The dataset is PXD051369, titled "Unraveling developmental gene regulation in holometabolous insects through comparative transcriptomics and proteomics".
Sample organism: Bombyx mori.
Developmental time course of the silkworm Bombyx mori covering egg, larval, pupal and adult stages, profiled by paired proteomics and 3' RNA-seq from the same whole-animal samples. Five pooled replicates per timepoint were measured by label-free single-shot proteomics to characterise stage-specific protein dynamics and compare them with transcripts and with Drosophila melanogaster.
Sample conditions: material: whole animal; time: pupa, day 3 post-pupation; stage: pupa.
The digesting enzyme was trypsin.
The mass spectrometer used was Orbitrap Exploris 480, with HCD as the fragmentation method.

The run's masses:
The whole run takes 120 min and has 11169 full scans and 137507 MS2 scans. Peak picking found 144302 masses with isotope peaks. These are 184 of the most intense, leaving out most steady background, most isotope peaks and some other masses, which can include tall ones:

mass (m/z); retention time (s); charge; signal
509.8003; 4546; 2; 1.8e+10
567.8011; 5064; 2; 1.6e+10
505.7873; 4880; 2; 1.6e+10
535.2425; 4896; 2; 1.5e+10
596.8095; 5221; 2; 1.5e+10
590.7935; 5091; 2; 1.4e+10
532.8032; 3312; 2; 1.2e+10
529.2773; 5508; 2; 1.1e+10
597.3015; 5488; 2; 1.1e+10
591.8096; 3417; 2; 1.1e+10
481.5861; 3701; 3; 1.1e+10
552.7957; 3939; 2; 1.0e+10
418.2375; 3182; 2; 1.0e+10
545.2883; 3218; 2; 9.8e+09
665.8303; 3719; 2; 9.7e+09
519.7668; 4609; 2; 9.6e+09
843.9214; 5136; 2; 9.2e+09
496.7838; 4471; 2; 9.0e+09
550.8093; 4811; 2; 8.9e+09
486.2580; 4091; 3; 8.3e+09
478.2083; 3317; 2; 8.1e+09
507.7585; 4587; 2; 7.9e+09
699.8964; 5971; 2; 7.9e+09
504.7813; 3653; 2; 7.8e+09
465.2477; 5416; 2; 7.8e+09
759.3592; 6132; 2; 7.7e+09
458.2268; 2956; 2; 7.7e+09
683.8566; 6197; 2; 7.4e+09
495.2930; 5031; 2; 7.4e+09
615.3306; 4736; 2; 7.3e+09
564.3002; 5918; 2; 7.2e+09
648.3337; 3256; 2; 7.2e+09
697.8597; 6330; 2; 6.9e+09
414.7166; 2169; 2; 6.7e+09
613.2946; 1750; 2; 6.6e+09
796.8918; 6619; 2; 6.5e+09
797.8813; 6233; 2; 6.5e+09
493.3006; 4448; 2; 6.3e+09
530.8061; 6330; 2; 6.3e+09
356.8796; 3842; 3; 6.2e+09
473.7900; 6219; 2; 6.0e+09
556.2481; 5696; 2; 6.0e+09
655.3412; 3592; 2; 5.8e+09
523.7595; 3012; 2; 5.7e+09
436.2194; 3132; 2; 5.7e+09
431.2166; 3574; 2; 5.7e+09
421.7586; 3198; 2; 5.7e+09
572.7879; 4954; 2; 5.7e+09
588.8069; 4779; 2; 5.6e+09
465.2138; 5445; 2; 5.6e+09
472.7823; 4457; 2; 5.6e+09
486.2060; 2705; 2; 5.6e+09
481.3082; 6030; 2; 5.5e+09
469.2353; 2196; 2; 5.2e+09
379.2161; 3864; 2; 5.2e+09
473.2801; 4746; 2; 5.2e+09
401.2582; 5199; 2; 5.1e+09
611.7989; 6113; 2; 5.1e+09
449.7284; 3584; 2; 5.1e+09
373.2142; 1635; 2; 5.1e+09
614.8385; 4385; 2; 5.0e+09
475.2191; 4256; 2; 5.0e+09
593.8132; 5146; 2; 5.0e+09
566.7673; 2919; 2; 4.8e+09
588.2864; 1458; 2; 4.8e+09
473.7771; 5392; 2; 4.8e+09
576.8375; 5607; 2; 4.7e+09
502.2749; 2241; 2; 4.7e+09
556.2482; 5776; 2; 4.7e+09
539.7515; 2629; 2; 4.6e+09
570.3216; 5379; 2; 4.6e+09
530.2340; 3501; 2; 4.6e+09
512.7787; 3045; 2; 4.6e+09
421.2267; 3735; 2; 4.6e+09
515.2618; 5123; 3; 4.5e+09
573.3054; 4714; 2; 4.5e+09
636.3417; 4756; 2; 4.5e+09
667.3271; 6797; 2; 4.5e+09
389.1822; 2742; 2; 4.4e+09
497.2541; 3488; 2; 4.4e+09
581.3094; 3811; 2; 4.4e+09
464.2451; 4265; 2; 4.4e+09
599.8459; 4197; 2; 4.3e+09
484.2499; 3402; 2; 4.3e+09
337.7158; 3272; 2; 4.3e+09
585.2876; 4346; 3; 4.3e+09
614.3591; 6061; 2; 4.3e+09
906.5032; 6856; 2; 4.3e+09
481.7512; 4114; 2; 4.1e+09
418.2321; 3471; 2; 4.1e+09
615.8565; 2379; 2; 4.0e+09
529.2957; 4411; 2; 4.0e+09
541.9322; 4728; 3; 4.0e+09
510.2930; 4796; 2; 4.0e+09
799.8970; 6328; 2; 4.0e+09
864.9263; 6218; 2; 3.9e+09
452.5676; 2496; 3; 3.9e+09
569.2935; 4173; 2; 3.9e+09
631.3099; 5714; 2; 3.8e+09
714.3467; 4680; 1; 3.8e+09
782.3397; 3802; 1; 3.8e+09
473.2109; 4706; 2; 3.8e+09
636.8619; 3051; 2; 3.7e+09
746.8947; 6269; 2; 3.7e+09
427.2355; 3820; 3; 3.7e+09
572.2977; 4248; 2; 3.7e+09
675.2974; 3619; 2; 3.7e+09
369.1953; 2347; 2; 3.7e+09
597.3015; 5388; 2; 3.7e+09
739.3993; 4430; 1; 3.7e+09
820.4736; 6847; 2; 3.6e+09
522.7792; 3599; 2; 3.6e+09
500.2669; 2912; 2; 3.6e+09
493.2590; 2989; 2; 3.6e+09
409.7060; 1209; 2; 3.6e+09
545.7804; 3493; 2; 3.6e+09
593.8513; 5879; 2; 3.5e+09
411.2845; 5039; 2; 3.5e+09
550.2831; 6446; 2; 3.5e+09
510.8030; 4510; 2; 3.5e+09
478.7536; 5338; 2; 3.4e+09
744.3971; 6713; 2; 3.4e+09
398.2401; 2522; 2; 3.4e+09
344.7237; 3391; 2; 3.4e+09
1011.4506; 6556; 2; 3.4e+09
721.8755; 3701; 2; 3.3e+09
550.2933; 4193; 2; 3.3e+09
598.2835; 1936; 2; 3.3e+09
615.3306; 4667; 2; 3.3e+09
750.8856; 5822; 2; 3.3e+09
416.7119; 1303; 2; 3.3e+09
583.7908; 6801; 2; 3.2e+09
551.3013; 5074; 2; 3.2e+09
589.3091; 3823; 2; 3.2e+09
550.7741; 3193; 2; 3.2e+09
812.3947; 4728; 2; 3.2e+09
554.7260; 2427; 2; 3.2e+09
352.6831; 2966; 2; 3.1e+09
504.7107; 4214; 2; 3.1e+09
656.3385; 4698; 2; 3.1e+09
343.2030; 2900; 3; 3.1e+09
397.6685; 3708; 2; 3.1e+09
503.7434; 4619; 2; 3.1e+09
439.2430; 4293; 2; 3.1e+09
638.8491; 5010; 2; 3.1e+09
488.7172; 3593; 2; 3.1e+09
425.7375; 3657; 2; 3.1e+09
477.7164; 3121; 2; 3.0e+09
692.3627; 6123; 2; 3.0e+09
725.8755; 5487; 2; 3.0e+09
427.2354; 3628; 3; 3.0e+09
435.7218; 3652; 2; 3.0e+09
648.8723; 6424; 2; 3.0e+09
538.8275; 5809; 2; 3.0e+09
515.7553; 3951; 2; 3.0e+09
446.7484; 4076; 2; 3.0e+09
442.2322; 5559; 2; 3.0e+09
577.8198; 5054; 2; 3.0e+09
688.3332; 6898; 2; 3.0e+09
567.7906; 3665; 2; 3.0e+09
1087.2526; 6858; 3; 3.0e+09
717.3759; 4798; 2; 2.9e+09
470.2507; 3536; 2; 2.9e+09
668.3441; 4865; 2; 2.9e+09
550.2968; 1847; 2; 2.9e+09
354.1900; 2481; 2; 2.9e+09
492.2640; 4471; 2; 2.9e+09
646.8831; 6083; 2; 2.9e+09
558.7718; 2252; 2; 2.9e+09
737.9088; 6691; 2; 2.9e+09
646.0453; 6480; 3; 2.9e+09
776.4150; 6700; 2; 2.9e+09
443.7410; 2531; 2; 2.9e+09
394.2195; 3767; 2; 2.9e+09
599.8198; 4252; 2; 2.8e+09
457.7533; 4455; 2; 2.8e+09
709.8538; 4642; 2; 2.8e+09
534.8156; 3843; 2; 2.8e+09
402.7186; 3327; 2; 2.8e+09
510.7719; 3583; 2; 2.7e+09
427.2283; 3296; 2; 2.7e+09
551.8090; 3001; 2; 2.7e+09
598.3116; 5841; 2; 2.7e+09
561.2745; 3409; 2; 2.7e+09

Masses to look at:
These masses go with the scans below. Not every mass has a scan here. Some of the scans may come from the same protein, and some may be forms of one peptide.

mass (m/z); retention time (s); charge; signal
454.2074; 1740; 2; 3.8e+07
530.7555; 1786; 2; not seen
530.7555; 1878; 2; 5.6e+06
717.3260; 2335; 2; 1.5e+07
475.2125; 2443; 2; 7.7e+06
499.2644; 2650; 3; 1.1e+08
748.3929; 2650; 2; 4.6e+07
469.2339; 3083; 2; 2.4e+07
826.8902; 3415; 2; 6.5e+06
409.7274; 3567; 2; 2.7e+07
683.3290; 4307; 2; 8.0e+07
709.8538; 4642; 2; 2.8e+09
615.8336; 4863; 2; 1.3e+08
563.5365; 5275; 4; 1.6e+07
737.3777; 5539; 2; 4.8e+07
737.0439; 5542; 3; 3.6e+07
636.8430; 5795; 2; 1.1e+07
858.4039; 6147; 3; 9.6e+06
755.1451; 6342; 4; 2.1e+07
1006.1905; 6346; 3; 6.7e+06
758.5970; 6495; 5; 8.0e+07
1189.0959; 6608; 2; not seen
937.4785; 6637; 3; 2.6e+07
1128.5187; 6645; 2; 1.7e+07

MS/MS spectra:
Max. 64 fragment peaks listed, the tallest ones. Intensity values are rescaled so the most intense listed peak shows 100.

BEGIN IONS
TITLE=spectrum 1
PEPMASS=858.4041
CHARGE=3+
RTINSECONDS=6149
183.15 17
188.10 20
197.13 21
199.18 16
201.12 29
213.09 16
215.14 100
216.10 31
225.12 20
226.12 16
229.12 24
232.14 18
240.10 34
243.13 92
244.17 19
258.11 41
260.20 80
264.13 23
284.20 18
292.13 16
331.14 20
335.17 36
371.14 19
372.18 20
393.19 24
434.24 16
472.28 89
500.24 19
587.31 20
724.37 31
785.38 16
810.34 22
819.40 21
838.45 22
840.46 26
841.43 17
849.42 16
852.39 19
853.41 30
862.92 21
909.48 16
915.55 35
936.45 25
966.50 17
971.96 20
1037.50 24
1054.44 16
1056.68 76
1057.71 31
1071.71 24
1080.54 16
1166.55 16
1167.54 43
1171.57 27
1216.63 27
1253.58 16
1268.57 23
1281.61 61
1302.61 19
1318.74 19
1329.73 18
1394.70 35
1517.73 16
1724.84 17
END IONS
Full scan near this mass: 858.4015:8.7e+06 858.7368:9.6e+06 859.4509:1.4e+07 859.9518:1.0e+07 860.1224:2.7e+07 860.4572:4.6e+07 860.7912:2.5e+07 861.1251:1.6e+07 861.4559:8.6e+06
Fragment annotation:
a2: 215.14
b2: 243.13
y4: 472.28
y2: 260.20
y11: 1281.61
EQ internal: 258.11
y12: 1394.70
EQ-H2O internal: 240.10
y6: 724.37
y7: 853.41
DL-CO internal: 201.12
y16²⁺: 936.45
DL internal: 229.12
y18²⁺: 1037.50
y15²⁺: 862.92
y14²⁺: 819.40
b3: 372.18
y5: 587.31
SGW internal: 331.14
y17²⁺: 971.96
b2-H2O: 225.12
b4: 500.24
y15: 1724.84
y8: 966.50
FSG internal: 292.13
DP internal: 213.09
y9: 1080.54
Candidate: LEEQMAFSGWINSNLEHDPDLK
P(correct): 99%

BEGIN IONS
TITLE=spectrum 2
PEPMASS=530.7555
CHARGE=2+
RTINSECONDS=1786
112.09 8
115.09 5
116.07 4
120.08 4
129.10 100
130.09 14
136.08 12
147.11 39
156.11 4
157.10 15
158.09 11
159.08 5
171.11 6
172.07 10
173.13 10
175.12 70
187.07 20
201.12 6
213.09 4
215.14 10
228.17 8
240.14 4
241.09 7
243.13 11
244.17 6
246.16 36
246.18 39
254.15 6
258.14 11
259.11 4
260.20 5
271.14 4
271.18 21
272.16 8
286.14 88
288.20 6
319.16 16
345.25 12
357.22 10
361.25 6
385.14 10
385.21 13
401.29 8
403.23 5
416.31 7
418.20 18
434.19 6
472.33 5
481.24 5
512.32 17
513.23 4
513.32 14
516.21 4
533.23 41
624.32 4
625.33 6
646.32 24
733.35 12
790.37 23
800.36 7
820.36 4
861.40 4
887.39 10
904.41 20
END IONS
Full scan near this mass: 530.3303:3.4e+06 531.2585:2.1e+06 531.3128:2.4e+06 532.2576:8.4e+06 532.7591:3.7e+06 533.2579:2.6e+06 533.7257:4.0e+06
Fragment annotation:
a2: 129.10
LN(deam)G internal: 286.14
y1: 175.12
y5: 533.23
y2: 246.16
y6: 646.32
y8: 790.37
y9: 904.41
DA internal: 187.07
y4: 418.20
b2: 157.10
y7: 733.35
GSL internal: 258.14
y1-NH3: 158.09
SL-CO internal: 173.13
y9-NH3: 887.39
NG internal: 172.07
imm(R-NH3): 112.09
NGS-H2O internal: 241.09
SL internal: 201.12
DA-CO internal: 159.08
NGS internal: 259.11
GSL-H2O internal: 240.14
y5-NH3: 516.21
b3: 271.14
Candidate: GVNGSLN(deam)GDAR
P(correct): 99%

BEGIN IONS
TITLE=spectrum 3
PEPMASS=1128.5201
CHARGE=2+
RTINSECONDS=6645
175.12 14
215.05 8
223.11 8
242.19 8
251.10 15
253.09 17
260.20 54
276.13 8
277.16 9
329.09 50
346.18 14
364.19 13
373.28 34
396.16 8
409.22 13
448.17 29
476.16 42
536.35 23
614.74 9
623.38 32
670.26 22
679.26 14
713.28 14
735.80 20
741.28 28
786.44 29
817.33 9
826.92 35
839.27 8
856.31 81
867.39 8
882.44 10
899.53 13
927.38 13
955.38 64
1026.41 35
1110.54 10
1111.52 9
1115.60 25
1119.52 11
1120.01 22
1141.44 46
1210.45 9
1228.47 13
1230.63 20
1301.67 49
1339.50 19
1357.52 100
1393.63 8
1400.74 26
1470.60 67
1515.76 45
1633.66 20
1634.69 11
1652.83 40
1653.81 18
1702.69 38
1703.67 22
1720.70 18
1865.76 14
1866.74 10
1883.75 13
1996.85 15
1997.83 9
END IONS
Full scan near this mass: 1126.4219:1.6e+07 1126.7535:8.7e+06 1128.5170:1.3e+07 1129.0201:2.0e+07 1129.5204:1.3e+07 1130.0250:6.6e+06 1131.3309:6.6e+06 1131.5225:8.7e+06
Fragment annotation:
b12: 1357.52
b7: 856.31
b13: 1470.60
b8: 955.38
y2: 260.20
b3: 329.09
y11: 1301.67
b10: 1141.44
y13: 1515.76
b4: 476.16
y14: 1652.83
b15-H2O: 1702.69
b9: 1026.41
y14²⁺: 826.92
y3: 373.28
y5: 623.38
a4: 448.17
y6: 786.44
b6: 741.28
y12: 1400.74
y9: 1115.60
y4: 536.35
precursor-NH3²⁺: 1120.01
b12-H2O²⁺: 670.26
b15-NH3: 1703.67
b13²⁺: 735.80
y10: 1230.63
b14: 1633.66
b12-H2O: 1339.50
b15: 1720.70
HD internal: 253.09
YS internal: 251.10
b17: 1996.85
a6: 713.28
b16-H2O: 1865.76
IYS-H2O internal: 346.18
b12²⁺: 679.26
a8: 927.38
IYS internal: 364.19
b11: 1228.47
b16: 1883.75
y7: 899.53
precursor-H2O²⁺: 1119.52
b16-NH3: 1866.74
b11²⁺: 614.74
IY internal: 277.16
b14²⁺: 817.33
b11-H2O: 1210.45
FQ internal: 276.13
YS-CO internal: 223.11
y2-H2O: 242.19
b2: 215.05
Candidate: C(pyrocam)ANFQHDVADSEIYSYLLK
P(correct): 75%
Could also be: none of these (25%)

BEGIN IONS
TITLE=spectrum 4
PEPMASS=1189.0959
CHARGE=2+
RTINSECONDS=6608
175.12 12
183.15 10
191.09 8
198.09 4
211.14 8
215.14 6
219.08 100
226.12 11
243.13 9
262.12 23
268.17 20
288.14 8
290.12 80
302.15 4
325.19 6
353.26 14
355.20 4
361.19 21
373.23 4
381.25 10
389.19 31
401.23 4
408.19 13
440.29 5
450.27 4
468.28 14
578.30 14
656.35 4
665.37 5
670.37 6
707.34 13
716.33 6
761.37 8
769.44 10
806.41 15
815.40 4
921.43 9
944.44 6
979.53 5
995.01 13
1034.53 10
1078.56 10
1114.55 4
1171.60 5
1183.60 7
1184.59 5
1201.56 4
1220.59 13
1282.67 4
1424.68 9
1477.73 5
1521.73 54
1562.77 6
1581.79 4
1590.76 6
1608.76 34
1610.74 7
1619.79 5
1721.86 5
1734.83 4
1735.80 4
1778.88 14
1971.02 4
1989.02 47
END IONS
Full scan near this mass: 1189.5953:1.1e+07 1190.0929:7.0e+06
Fragment annotation:
b2: 219.08
b3: 290.12
y14: 1521.73
y19: 1989.02
y15: 1608.76
b4: 389.19
a3: 262.12
a4: 361.19
AVP internal: 268.17
y7: 806.41
PLGIS internal: 468.28
y17: 1778.88
y5: 578.30
y11: 1220.59
y19²⁺: 995.01
y6: 707.34
y3: 408.19
b3-CH4SO: 226.12
PL-CO internal: 183.15
b8: 769.44
AVPL internal: 381.25
y9: 1034.53
EL internal: 243.13
y13: 1424.68
y8: 921.43
a2: 191.09
y14²⁺: 761.37
PL internal: 211.14
b4-CH4SO: 325.19
EL-CO internal: 215.14
y15-H2O: 1590.76
y16: 1721.86
PGF internal: 302.15
b7: 656.35
GISP internal: 355.20
y19-H2O: 1971.02
Candidate: M(ox)AAVPLGISPGFGELDVEGIC(cam)TK
P(correct): 99%

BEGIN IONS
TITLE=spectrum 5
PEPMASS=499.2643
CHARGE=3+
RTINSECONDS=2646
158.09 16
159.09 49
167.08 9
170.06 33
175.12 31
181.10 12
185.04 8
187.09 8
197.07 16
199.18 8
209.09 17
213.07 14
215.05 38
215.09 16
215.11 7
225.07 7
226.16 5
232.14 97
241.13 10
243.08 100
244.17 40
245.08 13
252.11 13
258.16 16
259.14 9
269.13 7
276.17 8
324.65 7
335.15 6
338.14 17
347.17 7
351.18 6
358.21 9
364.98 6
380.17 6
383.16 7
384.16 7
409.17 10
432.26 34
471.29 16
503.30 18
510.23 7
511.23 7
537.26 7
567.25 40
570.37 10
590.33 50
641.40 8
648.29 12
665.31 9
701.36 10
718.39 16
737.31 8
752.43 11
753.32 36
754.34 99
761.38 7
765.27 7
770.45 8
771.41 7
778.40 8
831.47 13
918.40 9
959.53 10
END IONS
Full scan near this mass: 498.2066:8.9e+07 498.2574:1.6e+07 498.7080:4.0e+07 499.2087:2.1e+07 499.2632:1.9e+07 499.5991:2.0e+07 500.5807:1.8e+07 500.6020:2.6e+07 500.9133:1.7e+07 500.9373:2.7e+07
Fragment annotation:
y6: 590.33
imm(W): 159.09
y4: 432.26
y1: 175.12
y5: 503.30
a2: 258.16
y1-NH3: 158.09
y7: 718.39
y8: 831.47
b5-NH3: 648.29
y7-NH3: 701.36
y9: 959.53
y3-NH3: 358.21
y2-NH3: 259.14
b6: 778.40
y2: 276.17
b6-NH3: 761.38
b4: 537.26
b5-NH3²⁺: 324.65
b4²⁺: 269.13
VNH internal: 351.18
NHQ internal: 380.17
Candidate: WVNHQLQSAGVTR
P(correct): 99%

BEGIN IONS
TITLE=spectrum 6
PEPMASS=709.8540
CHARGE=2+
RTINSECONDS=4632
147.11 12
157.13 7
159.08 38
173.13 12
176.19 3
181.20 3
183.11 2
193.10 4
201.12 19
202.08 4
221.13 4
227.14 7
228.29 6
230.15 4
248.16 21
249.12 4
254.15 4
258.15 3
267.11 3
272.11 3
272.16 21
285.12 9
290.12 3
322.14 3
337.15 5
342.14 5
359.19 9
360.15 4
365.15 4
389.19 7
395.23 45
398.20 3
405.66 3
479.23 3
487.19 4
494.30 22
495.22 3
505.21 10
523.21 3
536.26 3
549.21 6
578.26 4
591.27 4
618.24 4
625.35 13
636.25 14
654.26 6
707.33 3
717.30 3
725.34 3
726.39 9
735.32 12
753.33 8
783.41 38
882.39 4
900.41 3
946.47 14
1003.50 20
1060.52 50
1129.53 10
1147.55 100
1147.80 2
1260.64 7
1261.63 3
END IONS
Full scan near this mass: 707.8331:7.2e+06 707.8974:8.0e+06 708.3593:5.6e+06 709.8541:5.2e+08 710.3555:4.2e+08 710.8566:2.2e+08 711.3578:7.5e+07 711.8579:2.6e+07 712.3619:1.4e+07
Fragment annotation: nothing assigned
Candidate: no confident match

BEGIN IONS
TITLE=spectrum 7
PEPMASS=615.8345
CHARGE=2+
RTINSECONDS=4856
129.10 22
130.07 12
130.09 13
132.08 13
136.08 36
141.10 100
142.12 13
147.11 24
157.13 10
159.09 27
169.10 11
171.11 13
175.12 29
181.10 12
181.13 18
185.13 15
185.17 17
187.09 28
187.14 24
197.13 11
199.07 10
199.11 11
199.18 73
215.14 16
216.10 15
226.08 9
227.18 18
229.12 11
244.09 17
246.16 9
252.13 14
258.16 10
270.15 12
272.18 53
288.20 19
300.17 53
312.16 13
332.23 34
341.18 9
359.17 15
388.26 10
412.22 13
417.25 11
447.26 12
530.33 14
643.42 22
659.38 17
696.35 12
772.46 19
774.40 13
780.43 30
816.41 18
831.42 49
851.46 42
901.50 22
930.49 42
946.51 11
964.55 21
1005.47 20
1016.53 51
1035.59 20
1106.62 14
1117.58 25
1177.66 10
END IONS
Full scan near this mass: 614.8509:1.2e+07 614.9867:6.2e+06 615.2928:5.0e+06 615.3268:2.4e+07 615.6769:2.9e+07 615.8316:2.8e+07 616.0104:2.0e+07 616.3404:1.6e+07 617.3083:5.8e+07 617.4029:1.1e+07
Fragment annotation:
y8: 1016.53
y1: 175.12
y9: 1117.58
a2: 187.14
y7: 901.50
y5: 643.42
y6: 772.46
y2: 288.20
b2: 215.14
y4: 530.33
b3-H2O: 312.16
y3: 417.25
b2-H2O: 197.13
Candidate: LTDEELIEIR
P(correct): 99%

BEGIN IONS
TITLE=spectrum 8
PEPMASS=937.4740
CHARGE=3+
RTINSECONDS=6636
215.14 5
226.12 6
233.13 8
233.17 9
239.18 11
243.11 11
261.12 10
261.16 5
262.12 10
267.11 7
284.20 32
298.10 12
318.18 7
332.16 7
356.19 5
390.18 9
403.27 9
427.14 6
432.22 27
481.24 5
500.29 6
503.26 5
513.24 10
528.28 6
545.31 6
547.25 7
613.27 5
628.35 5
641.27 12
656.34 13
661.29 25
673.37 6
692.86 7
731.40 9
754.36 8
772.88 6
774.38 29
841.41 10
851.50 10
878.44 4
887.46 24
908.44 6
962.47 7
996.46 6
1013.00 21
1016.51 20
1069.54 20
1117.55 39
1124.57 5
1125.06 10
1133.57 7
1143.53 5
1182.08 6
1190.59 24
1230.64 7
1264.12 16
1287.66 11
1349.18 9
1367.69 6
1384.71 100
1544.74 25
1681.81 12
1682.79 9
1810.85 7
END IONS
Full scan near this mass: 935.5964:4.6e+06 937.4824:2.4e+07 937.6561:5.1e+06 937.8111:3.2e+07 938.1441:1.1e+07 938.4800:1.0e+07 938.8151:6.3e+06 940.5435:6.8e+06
Fragment annotation:
y12: 1384.71
y9: 1117.55
b3: 284.20
y6: 774.38
y3: 432.22
y13: 1544.74
y5: 661.29
y7: 887.46
y20²⁺: 1190.59
y17²⁺: 1013.00
y8: 1016.51
y18²⁺: 1069.54
y21²⁺: 1264.12
b6-NH3: 656.34
y14: 1681.81
HC(cam) internal: 298.10
NQ internal: 243.11
y11: 1287.66
y14²⁺: 841.41
y19-NH3²⁺: 1125.06
FN internal: 262.12
LF-CO internal: 233.17
FNQ internal: 390.18
y23²⁺: 1349.18
y19²⁺: 1133.57
y10: 1230.64
y4: 547.25
GLF internal: 318.18
EH internal: 267.11
y12²⁺: 692.86
y15: 1810.85
b6: 673.37
y20-NH3²⁺: 1182.08
b5: 545.31
b5-NH3: 528.28
y13²⁺: 772.88
EHC(cam) internal: 427.14
y12-NH3: 1367.69
TLEH internal: 481.24
LF internal: 261.16
NQI internal: 356.19
LFNQ internal: 503.26
y19-H2O²⁺: 1124.57
IT internal: 215.14
Candidate: IGLFNQITLEHC(cam)PGLTELLNDQER
P(correct): 99%

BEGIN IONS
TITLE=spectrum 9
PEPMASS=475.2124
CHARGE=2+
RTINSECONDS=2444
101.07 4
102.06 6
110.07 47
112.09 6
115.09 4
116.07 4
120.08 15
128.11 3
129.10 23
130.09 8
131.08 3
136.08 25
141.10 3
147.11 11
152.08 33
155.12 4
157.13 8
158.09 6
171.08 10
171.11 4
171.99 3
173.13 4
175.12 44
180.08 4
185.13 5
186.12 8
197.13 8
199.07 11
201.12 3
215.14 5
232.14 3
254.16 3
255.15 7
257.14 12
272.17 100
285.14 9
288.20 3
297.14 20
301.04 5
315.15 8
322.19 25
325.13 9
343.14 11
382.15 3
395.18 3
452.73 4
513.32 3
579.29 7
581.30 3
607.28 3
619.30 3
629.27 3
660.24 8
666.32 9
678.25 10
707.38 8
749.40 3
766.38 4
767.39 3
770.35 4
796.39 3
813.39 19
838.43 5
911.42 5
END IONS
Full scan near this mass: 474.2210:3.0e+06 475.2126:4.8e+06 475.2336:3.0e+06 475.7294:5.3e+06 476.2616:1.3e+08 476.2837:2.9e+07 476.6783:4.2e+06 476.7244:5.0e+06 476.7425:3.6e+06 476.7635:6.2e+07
Fragment annotation:
y2: 272.17
imm(H): 110.07
y1: 175.12
a1: 152.08
imm(Y): 136.08
b2: 343.14
b5: 678.25
b2-H2O: 325.13
b5-H2O: 660.24
a2: 315.15
y2-NH3: 255.15
y1-NH3: 158.09
imm(R-NH3): 112.09
b1: 180.08
y6: 770.35
y2-H2O: 254.16
y5: 607.28
b3-H2O: 382.15
Candidate: (ac)-HYGYDPR
P(correct): 90%

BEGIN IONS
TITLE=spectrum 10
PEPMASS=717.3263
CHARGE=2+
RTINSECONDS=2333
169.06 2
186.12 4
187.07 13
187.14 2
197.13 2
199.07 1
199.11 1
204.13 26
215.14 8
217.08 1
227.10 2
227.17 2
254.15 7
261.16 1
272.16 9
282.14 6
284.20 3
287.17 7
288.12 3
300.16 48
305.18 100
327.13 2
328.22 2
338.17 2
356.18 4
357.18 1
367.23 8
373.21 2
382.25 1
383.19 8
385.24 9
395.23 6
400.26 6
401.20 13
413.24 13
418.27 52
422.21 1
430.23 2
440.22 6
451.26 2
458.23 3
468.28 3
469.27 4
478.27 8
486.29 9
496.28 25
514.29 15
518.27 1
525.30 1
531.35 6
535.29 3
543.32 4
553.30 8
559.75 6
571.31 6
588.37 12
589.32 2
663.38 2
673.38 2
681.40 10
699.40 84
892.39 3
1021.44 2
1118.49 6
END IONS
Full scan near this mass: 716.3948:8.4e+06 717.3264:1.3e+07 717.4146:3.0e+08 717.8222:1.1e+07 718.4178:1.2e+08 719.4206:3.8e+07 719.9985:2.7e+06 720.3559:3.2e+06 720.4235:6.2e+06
Fragment annotation:
y9: 1118.49
y9²⁺: 559.75
y7: 892.39
y8: 1021.44
b2: 217.08
b2-H2O: 199.07
y4: 518.27
Candidate: ESVPEC(cam)DVTNQR
P(correct): 30%
Could also be: none of these (70%)

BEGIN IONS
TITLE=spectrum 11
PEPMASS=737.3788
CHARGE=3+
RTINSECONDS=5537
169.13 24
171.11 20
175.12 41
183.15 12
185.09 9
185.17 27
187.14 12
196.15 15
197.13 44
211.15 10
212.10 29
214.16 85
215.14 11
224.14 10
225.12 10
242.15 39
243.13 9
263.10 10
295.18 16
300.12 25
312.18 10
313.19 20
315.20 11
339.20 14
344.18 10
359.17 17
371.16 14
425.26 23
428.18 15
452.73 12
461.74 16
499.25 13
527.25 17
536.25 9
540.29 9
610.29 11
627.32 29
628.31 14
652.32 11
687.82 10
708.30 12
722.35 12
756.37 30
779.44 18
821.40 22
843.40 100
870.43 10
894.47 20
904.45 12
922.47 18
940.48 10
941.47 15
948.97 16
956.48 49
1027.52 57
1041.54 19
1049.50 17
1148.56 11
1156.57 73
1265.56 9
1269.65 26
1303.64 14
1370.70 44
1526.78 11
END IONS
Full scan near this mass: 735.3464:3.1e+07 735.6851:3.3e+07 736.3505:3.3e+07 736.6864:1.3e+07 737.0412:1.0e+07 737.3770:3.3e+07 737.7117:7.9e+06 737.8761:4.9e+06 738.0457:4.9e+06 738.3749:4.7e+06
Fragment annotation:
y7: 843.40
a2: 214.16
y10: 1156.57
y9: 1027.52
y8: 956.48
y12: 1370.70
y1: 175.12
b2: 242.15
y6: 756.37
y5: 627.32
y11: 1269.65
PSD internal: 300.12
y3: 425.26
b3: 313.19
b10-H2O: 922.47
PSDAGV internal: 527.25
y18²⁺: 948.97
b3-H2O: 295.18
PSDAG internal: 428.18
APSD internal: 371.16
b8-H2O: 722.35
y14: 1526.78
b10: 940.48
b2-H2O: 224.14
b2-NH3: 225.12
y2: 312.18
TLE internal: 344.18
y4: 540.29
PS internal: 185.09
Candidate: QIAPSDAGVTLEALSESDLHR with an M+1 precursor
P(correct): 99%

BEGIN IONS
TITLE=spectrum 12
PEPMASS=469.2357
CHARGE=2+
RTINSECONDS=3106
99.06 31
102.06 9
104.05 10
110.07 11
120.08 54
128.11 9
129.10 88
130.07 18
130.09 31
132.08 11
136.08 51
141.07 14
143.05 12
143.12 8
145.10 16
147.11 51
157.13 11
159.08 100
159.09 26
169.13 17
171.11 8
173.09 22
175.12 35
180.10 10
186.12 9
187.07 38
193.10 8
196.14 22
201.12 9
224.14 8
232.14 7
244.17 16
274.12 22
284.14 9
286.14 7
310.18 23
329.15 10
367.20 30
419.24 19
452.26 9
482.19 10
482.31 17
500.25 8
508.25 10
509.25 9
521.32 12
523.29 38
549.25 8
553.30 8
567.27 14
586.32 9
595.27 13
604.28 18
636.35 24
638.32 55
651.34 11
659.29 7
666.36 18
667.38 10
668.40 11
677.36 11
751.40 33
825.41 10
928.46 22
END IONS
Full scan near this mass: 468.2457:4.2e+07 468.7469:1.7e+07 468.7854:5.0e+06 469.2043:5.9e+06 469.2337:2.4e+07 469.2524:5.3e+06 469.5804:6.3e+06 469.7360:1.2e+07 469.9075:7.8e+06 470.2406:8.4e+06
Fragment annotation:
a2: 159.08
y1-H2O: 129.10
y6: 638.32
imm(Y): 136.08
y1: 147.11
b2: 187.07
y5: 523.29
y7: 751.40
y1-NH3: 130.09
y3: 367.20
y2: 310.18
DGVG internal: 329.15
LDG internal: 286.14
Candidate: DALDGVGYK
P(correct): 99%

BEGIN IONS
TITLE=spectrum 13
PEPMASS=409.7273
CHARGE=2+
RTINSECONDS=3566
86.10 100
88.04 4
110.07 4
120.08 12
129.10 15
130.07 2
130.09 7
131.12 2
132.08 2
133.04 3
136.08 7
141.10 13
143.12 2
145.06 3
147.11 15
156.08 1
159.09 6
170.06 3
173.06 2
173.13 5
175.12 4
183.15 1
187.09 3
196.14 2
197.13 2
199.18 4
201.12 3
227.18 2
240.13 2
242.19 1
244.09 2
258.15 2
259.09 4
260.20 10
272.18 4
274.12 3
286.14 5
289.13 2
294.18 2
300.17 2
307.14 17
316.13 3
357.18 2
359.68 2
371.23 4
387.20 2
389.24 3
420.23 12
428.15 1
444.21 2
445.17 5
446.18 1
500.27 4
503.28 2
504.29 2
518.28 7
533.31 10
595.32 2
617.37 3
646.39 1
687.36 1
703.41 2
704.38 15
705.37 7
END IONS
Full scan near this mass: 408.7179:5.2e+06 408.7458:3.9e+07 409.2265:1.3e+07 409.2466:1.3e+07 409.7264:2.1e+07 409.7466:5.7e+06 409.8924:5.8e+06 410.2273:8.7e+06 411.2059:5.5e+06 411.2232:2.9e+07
Fragment annotation:
imm(L/I): 86.10
y2: 307.14
y1-H2O: 129.10
y1: 147.11
y3: 420.23
y4: 533.31
y1-NH3: 130.09
b3: 286.14
a1: 88.04
LI-CO internal: 199.18
a2: 145.06
imm(C(cam)): 133.04
LC(cam) internal: 274.12
a3: 258.15
b2: 173.06
y2-H2O: 289.13
LI internal: 227.18
y5: 646.39
Candidate: DGLILC(cam)K
P(correct): 90%
Could also be: DGIILC(cam)K (5%)

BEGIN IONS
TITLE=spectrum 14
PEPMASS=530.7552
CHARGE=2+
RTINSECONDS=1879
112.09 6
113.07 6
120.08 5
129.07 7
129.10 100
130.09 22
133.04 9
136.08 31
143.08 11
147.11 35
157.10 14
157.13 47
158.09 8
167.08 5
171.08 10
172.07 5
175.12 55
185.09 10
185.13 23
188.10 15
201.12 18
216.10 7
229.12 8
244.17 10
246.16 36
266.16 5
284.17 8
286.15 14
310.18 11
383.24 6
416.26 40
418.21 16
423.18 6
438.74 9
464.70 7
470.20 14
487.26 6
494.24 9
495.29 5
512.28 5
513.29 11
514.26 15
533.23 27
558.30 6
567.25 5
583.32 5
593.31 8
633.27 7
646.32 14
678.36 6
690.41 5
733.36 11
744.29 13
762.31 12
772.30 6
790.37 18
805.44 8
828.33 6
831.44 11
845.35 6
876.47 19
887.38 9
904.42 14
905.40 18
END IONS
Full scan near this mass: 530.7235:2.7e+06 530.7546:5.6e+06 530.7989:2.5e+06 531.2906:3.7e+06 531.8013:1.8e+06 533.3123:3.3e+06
Same precursor as scan 2, but 2 min later. The peaks in common include that scan's y1, y2, y4, y5, y6, y7, y8 and y9.
Fragment annotation:
a2: 129.10
y1: 175.12
y2: 246.16
y5: 533.23
y8: 790.37
y4: 418.21
b2: 157.10
y6: 646.32
y9: 904.42
y7: 733.36
y9-NH3: 887.38
y1-NH3: 158.09
imm(R-NH3): 112.09
Candidate: GVNGSLN(deam)GDAR
P(correct): 99%

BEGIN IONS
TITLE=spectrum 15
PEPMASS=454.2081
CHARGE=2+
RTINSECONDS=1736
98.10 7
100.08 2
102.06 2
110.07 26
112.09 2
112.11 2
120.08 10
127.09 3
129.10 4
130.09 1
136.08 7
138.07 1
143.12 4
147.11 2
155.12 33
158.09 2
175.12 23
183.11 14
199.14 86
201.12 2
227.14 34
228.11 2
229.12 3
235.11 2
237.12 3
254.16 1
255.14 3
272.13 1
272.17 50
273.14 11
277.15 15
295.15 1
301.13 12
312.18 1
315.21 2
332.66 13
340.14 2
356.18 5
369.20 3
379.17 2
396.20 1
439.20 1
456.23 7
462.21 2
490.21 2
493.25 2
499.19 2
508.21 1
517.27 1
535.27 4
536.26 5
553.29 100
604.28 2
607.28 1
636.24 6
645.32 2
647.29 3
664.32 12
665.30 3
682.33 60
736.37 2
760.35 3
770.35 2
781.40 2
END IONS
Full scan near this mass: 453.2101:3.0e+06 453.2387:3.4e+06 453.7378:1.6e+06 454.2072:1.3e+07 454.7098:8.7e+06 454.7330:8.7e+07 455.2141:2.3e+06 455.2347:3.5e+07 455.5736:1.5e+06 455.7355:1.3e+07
Relative to scan 9, the neutral mass is about 42.01 Da lighter. Shared peaks include that scan's y1, y2, y5 and y6. Moved by the same mass: scan 9's b2 to 301.13, b5 to 636.24.
Fragment annotation:
y2: 272.17
imm(H): 110.07
y1: 175.12
b2: 301.13
a2: 273.14
imm(Y): 136.08
b5: 636.24
y2-NH3: 255.14
b3-H2O: 340.14
y6: 770.35
y1-NH3: 158.09
YGYD internal: 499.19
imm(R-NH3): 112.09
y5: 607.28
y2-H2O: 254.16
Candidate: HYGYDPR
P(correct): 98%

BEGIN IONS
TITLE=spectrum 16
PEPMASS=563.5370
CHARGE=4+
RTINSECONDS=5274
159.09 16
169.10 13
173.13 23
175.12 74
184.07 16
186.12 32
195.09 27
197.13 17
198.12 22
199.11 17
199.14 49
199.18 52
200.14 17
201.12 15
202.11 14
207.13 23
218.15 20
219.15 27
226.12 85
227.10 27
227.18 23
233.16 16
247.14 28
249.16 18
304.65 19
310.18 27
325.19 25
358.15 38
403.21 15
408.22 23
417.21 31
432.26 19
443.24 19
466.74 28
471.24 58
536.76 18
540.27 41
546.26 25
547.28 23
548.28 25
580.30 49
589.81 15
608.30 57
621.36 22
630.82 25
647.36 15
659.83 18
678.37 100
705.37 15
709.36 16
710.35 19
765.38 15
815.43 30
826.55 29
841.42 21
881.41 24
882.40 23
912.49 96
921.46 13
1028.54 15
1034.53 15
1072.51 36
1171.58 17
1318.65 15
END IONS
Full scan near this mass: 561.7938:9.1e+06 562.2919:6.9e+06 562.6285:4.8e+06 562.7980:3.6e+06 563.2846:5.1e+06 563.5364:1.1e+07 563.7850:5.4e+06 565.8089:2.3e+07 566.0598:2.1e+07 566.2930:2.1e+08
Fragment annotation:
y5: 678.37
y7: 912.49
PQ internal: 226.12
y1: 175.12
b4: 471.24
b5: 608.30
a5: 580.30
b9²⁺: 540.27
b3: 358.15
y8: 1072.51
b7²⁺: 417.21
y6: 815.43
b8²⁺: 466.74
VF internal: 247.14
VF-CO internal: 219.15
b2: 195.09
PQV internal: 325.19
y13³⁺: 548.28
y6²⁺: 408.22
y4: 621.36
PQ-CO internal: 198.12
b5²⁺: 304.65
a4: 443.24
y8²⁺: 536.76
y10²⁺: 659.83
y9: 1171.58
y11²⁺: 709.36
imm(W): 159.09
b10²⁺: 589.81
y10: 1318.65
Candidate: HGYLHPQVFVC(cam)PHGWIFR with an M+1 precursor
P(correct): 99%

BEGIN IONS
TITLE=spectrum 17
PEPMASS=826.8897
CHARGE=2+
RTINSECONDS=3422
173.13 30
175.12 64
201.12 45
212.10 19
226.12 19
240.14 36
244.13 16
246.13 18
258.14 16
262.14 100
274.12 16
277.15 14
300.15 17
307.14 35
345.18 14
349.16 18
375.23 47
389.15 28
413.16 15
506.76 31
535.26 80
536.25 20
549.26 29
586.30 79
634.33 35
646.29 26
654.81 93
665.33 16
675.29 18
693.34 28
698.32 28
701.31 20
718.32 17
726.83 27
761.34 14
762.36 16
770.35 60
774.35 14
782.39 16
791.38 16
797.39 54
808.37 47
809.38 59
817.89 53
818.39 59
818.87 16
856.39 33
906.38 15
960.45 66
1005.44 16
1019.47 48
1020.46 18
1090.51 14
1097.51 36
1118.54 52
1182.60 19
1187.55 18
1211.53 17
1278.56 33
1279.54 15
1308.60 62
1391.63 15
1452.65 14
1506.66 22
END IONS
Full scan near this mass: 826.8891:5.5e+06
Fragment annotation:
y2: 262.14
y10²⁺: 654.81
y4: 535.26
y7: 960.45
y10: 1308.60
y13²⁺: 770.35
precursor-NH3²⁺: 818.39
y6: 797.39
precursor-H2O²⁺: 817.89
b10: 1118.54
b9: 1019.47
y3: 375.23
b2: 201.12
b3-H2O: 240.14
y8: 1097.51
y5: 634.33
b11: 1278.56
b8: 856.39
a2: 173.13
y8²⁺: 549.26
b7: 693.34
y11²⁺: 698.32
C(cam)LD internal: 389.15
y12²⁺: 726.83
y10-NH3²⁺: 646.29
b13: 1506.66
PN internal: 212.10
C(cam)L-CO internal: 246.13
PNHYY internal: 675.29
PNH internal: 349.16
y9: 1211.53
y12-NH3²⁺: 718.32
y2-H2O: 244.13
b3: 258.14
C(cam)L internal: 274.12
b12: 1391.63
PNHYYV internal: 774.35
y12: 1452.65
b4: 345.18
y13-H2O²⁺: 761.34
Candidate: LSGSPNHYYVC(cam)LDK
P(correct): 99%

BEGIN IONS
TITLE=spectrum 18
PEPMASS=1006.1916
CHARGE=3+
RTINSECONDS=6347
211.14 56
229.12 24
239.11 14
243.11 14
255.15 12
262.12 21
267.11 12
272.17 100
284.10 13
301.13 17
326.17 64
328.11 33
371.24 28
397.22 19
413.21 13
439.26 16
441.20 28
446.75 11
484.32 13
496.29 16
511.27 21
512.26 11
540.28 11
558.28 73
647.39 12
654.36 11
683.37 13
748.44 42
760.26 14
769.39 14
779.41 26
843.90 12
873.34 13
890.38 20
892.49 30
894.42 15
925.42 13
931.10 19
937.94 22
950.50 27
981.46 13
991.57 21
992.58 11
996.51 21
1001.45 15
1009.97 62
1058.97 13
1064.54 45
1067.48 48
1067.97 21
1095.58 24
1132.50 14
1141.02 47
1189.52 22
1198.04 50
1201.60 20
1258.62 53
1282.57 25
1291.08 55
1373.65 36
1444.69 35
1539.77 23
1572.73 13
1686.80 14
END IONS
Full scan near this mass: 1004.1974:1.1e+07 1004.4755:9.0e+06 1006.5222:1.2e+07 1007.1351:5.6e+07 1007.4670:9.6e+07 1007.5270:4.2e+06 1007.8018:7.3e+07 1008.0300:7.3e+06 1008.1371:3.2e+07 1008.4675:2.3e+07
Fragment annotation:
b8: 892.49
b7: 779.41
y10: 1095.58
y14: 1539.77
b9: 991.57
y9: 996.51
b9²⁺: 496.29
a2: 239.11
y7: 769.39
b2: 267.11
y6: 654.36
b8²⁺: 446.75
Candidate: HENLTLALVSSQAIGC(cam)NIVNIDAHDLAK
P(correct): 90%
Likely also present: DLPIWNFDGSSTNQADGHNSDTYLVPR (3+), giving b2 229.12, y2 272.17, b3 326.17, y3 371.24, b4 439.26, y4 484.32, y5 647.39, y6 748.44, y8 950.50, y9 1064.54, y10 1201.60, y11 1258.62, y12 1373.65, y13 1444.69, y14 1572.73

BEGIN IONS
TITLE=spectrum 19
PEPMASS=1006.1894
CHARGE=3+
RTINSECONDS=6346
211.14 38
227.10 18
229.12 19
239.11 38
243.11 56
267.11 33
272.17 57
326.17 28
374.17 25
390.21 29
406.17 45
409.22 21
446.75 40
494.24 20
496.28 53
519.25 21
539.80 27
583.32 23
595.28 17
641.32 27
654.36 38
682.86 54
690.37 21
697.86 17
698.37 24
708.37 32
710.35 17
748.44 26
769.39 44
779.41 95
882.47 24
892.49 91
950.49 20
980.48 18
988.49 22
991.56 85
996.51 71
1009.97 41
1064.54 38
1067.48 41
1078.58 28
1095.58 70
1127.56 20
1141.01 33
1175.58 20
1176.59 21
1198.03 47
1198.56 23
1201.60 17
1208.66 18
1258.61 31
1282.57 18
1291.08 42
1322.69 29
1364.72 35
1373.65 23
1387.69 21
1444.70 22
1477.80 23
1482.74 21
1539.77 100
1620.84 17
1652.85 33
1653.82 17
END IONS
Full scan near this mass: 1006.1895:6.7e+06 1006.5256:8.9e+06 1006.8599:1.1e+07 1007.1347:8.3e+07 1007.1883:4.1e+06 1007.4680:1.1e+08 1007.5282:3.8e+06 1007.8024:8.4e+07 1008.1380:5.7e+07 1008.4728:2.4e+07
Same precursor as scan 18 and at about the same time. Recurring here: scan 18's b8²⁺, b9, b9²⁺, y6, y7, y9, y10 and y14.
Fragment annotation:
y14: 1539.77
b7: 779.41
b8: 892.49
b9: 991.56
y9: 996.51
y10: 1095.58
b13²⁺: 682.86
b9²⁺: 496.28
y7: 769.39
b8²⁺: 446.75
y6: 654.36
a2: 239.11
b13: 1364.72
b2: 267.11
y15: 1652.85
b6: 708.37
y12: 1322.69
b7²⁺: 390.21
b10: 1078.58
b10²⁺: 539.80
SSQA internal: 374.17
y8: 882.47
b14: 1477.80
y5: 583.32
y13: 1482.74
b6-H2O: 690.37
b4: 494.24
y11: 1208.66
b5: 595.28
Candidate: HENLTLALVSSQAIGC(cam)NIVNIDAHDLAK
P(correct): 99%
Likely also present: DLPIWNFDGSSTNQADGHNSDTYLVPR (3+), giving b2 229.12, y2 272.17, b3 326.17, y9 1064.54, y10 1201.60, y12 1373.65

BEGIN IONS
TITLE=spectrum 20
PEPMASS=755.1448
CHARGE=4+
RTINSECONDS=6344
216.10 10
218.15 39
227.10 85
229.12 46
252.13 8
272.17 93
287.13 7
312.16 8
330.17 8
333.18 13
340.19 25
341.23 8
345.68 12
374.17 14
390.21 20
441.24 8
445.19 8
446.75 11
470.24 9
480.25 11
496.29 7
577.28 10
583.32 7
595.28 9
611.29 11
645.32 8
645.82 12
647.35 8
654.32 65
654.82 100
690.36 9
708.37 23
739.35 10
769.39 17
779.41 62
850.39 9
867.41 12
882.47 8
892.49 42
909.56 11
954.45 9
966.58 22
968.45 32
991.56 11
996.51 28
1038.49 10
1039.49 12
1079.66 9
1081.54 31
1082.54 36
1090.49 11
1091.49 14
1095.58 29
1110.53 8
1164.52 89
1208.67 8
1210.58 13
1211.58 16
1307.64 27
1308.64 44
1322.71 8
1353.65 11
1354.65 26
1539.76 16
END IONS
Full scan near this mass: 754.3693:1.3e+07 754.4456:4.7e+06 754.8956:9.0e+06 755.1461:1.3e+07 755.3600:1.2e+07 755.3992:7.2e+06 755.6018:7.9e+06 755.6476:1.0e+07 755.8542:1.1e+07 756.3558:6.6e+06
Fragment annotation:
b7: 779.41
b8: 892.49
y2: 218.15
y10: 1095.58
y9: 996.51
b6: 708.37
b7²⁺: 390.21
y7: 769.39
y14: 1539.76
SSQA internal: 374.17
b6-H2O²⁺: 345.68
b9: 991.56
b8²⁺: 446.75
b5-H2O: 577.28
b5: 595.28
b6-H2O: 690.36
IGC(cam)N internal: 445.19
y12: 1322.71
y8: 882.47
y11: 1208.67
b9²⁺: 496.29
y5: 583.32
Candidate: HENLTLALVSSQAIGC(cam)NIVNIDAHDLAK with an M+1 precursor
P(correct): 98%

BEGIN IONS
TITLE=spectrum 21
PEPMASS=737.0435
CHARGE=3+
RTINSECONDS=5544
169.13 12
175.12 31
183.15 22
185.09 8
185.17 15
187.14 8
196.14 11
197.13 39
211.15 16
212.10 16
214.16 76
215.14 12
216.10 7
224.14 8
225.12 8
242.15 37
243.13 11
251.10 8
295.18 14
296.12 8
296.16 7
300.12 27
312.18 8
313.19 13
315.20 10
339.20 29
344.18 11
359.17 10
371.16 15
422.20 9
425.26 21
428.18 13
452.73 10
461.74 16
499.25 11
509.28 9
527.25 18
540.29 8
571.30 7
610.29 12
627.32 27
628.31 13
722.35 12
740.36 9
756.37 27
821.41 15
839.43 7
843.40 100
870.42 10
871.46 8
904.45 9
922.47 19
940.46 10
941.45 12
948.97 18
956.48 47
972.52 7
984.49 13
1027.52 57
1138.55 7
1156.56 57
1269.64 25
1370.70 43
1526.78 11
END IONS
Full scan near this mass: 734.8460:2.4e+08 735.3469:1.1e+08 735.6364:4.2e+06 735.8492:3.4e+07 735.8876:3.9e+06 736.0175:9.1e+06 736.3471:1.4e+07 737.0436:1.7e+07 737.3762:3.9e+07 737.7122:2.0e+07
Fragment annotation:
y7: 843.40
a2: 214.16
y10: 1156.56
y9: 1027.52
y8: 956.48
y12: 1370.70
TL-H2O internal: 197.13
b2: 242.15
y1: 175.12
y6: 756.37
y5: 627.32
PSD internal: 300.12
y11: 1269.64
y3: 425.26
b10-H2O: 922.47
y18²⁺: 948.97
PSDAGV internal: 527.25
APSD internal: 371.16
b9-H2O: 821.41
b3-H2O: 295.18
b3: 313.19
PSDAG internal: 428.18
y19²⁺: 984.49
TL internal: 215.14
b8-H2O: 722.35
y14: 1526.78
TLE internal: 344.18
b10: 940.46
y7²⁺: 422.20
b8: 740.36
b2-H2O: 224.14
y4: 540.29
TL-CO internal: 187.14
y2: 312.18
b2-NH3: 225.12
PS internal: 185.09
y10-H2O: 1138.55
b3-NH3: 296.16
b9: 839.43
Candidate: QIAPSDAGVTLEALSESDLHR
P(correct): 99%

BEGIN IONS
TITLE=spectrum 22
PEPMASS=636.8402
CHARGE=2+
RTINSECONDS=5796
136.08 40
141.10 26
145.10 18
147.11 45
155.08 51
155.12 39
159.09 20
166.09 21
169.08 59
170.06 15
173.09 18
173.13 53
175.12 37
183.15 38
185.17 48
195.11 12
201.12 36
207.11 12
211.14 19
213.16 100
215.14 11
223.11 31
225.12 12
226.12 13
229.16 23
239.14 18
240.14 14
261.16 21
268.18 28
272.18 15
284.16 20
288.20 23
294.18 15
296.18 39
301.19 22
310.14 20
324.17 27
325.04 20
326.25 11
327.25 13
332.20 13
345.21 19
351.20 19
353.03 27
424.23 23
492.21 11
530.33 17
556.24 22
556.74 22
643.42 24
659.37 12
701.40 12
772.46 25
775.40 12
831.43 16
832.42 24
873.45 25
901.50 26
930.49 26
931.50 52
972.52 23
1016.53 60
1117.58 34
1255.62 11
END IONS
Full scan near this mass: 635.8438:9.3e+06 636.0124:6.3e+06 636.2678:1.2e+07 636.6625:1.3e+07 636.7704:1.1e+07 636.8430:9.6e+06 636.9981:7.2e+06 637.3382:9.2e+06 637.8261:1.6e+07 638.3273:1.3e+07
Compared with scan 7, this peptide measures about 42.01 Da heavier. Shared peaks include that scan's y1, y2, y4, y5, y6, y7, y8 and y9.
Fragment annotation:
y8: 1016.53
y1: 175.12
y9: 1117.58
y7: 901.50
y6: 772.46
y5: 643.42
y2: 288.20
a2: 229.16
b2-H2O: 239.14
y4: 530.33
Candidate: (ac)-LTDEELIEIR
P(correct): 85%
Could also be: none of these (15%)

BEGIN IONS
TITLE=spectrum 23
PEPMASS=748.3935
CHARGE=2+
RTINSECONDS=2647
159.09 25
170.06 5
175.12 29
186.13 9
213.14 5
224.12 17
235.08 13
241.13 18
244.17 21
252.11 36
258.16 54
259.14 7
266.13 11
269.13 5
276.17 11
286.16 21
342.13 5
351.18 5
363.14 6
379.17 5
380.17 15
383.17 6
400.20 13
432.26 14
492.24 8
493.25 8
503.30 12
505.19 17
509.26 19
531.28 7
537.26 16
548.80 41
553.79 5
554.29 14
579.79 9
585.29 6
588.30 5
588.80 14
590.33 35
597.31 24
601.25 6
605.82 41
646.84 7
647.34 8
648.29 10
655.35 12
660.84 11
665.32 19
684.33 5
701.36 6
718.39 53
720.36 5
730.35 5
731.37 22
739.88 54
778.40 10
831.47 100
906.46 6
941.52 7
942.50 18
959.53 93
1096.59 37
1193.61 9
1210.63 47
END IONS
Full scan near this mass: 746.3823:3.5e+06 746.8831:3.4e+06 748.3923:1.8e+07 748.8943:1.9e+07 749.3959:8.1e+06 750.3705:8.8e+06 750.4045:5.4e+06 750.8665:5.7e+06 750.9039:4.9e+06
Same neutral mass as scan 5, at another charge and at about the same time. The peaks in common include that scan's y1, y2, y4, y5, y6, y7, y8 and y9.
Fragment annotation:
y8: 831.47
y9: 959.53
precursor-NH3²⁺: 739.88
a2: 258.16
y7: 718.39
y11: 1210.63
y11²⁺: 605.82
y10²⁺: 548.80
y10: 1096.59
NH internal: 252.11
y6: 590.33
y1: 175.12
imm(W): 159.09
y11-NH3²⁺: 597.31
b2: 286.16
b5: 665.32
a4: 509.26
y9-NH3: 942.50
NH-CO internal: 224.12
b4: 537.26
NHQ internal: 380.17
y4: 432.26
b3: 400.20
y12²⁺: 655.35
y5: 503.30
HQ internal: 266.13
y2: 276.17
b5-NH3: 648.29
b6: 778.40
y11-NH3: 1193.61
y12-NH3²⁺ iso1: 647.34
NHQL internal: 493.25
y9-H2O: 941.52
y2-NH3: 259.14
y12-NH3²⁺: 646.84
y7-NH3: 701.36
b3-NH3: 383.17
b7: 906.46
VNH internal: 351.18
Candidate: WVNHQLQSAGVTR
P(correct): 99%

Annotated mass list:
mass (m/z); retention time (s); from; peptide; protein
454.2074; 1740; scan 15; HYGYDPR; Chitin-binding type-2 domain-containing protein (A0A8R2AI89)
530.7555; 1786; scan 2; GVNGSLN(deam)GDAR; IHoP
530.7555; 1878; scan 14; GVNGSLN(deam)GDAR; IHoP
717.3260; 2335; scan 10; ESVPEC(cam)DVTNQR (only a guess); Chitin-binding type-2 domain-containing protein (A0A8R2AI89), if the peptide is right
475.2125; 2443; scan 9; (ac)-HYGYDPR; Chitin-binding type-2 domain-containing protein (A0A8R2AI89)
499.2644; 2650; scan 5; WVNHQLQSAGVTR; IHoP
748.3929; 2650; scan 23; WVNHQLQSAGVTR; IHoP
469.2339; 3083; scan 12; DALDGVGYK; IHoP
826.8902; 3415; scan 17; LSGSPNHYYVC(cam)LDK; Chitin-binding type-2 domain-containing protein (A0A8R2AI89)
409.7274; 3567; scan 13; DGLILC(cam)K; IHoP
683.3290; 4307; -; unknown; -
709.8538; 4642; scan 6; unknown; -
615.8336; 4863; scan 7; LTDEELIEIR; IHoP
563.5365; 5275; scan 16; HGYLHPQVFVC(cam)PHGWIFR with an M+1 precursor; Chitin-binding type-2 domain-containing protein (A0A8R2AI89)
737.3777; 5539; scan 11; QIAPSDAGVTLEALSESDLHR with an M+1 precursor; IHoP
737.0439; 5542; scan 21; QIAPSDAGVTLEALSESDLHR; IHoP
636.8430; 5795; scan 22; (ac)-LTDEELIEIR; IHoP
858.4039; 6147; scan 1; LEEQMAFSGWINSNLEHDPDLK; IHoP
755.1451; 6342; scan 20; HENLTLALVSSQAIGC(cam)NIVNIDAHDLAK with an M+1 precursor; IHoP
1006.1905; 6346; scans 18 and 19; HENLTLALVSSQAIGC(cam)NIVNIDAHDLAK; IHoP
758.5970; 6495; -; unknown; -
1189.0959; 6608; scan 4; M(ox)AAVPLGISPGFGELDVEGIC(cam)TK; Chitin-binding type-2 domain-containing protein (A0A8R2AI89)
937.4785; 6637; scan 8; IGLFNQITLEHC(cam)PGLTELLNDQER; IHoP
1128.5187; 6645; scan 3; C(pyrocam)ANFQHDVADSEIYSYLLK (uncertain); IHoP, if the peptide is right

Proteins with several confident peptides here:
- Scans 1, 2, 5, 7, 8, 11, 12, 13, 14, 18, 19, 20, 21, 22 and 23: 9 peptides of Homeostasis protein (IHoP, A0A1Q0AL85). These scans cover residues 7-16, 37-45, 68-78, 133-154, 172-178, 204-231, 247-270, 286-298 and 319-339 of its 693 residues. Scan 3 may belong here too.
- Scans 4, 9, 15, 16 and 17: 4 peptides of Chitin-binding type-2 domain-containing protein (A0A8R2AI89). These scans cover residues 32-54, 155-161 and 191-222 of its 315 residues. Scan 10 may belong here too.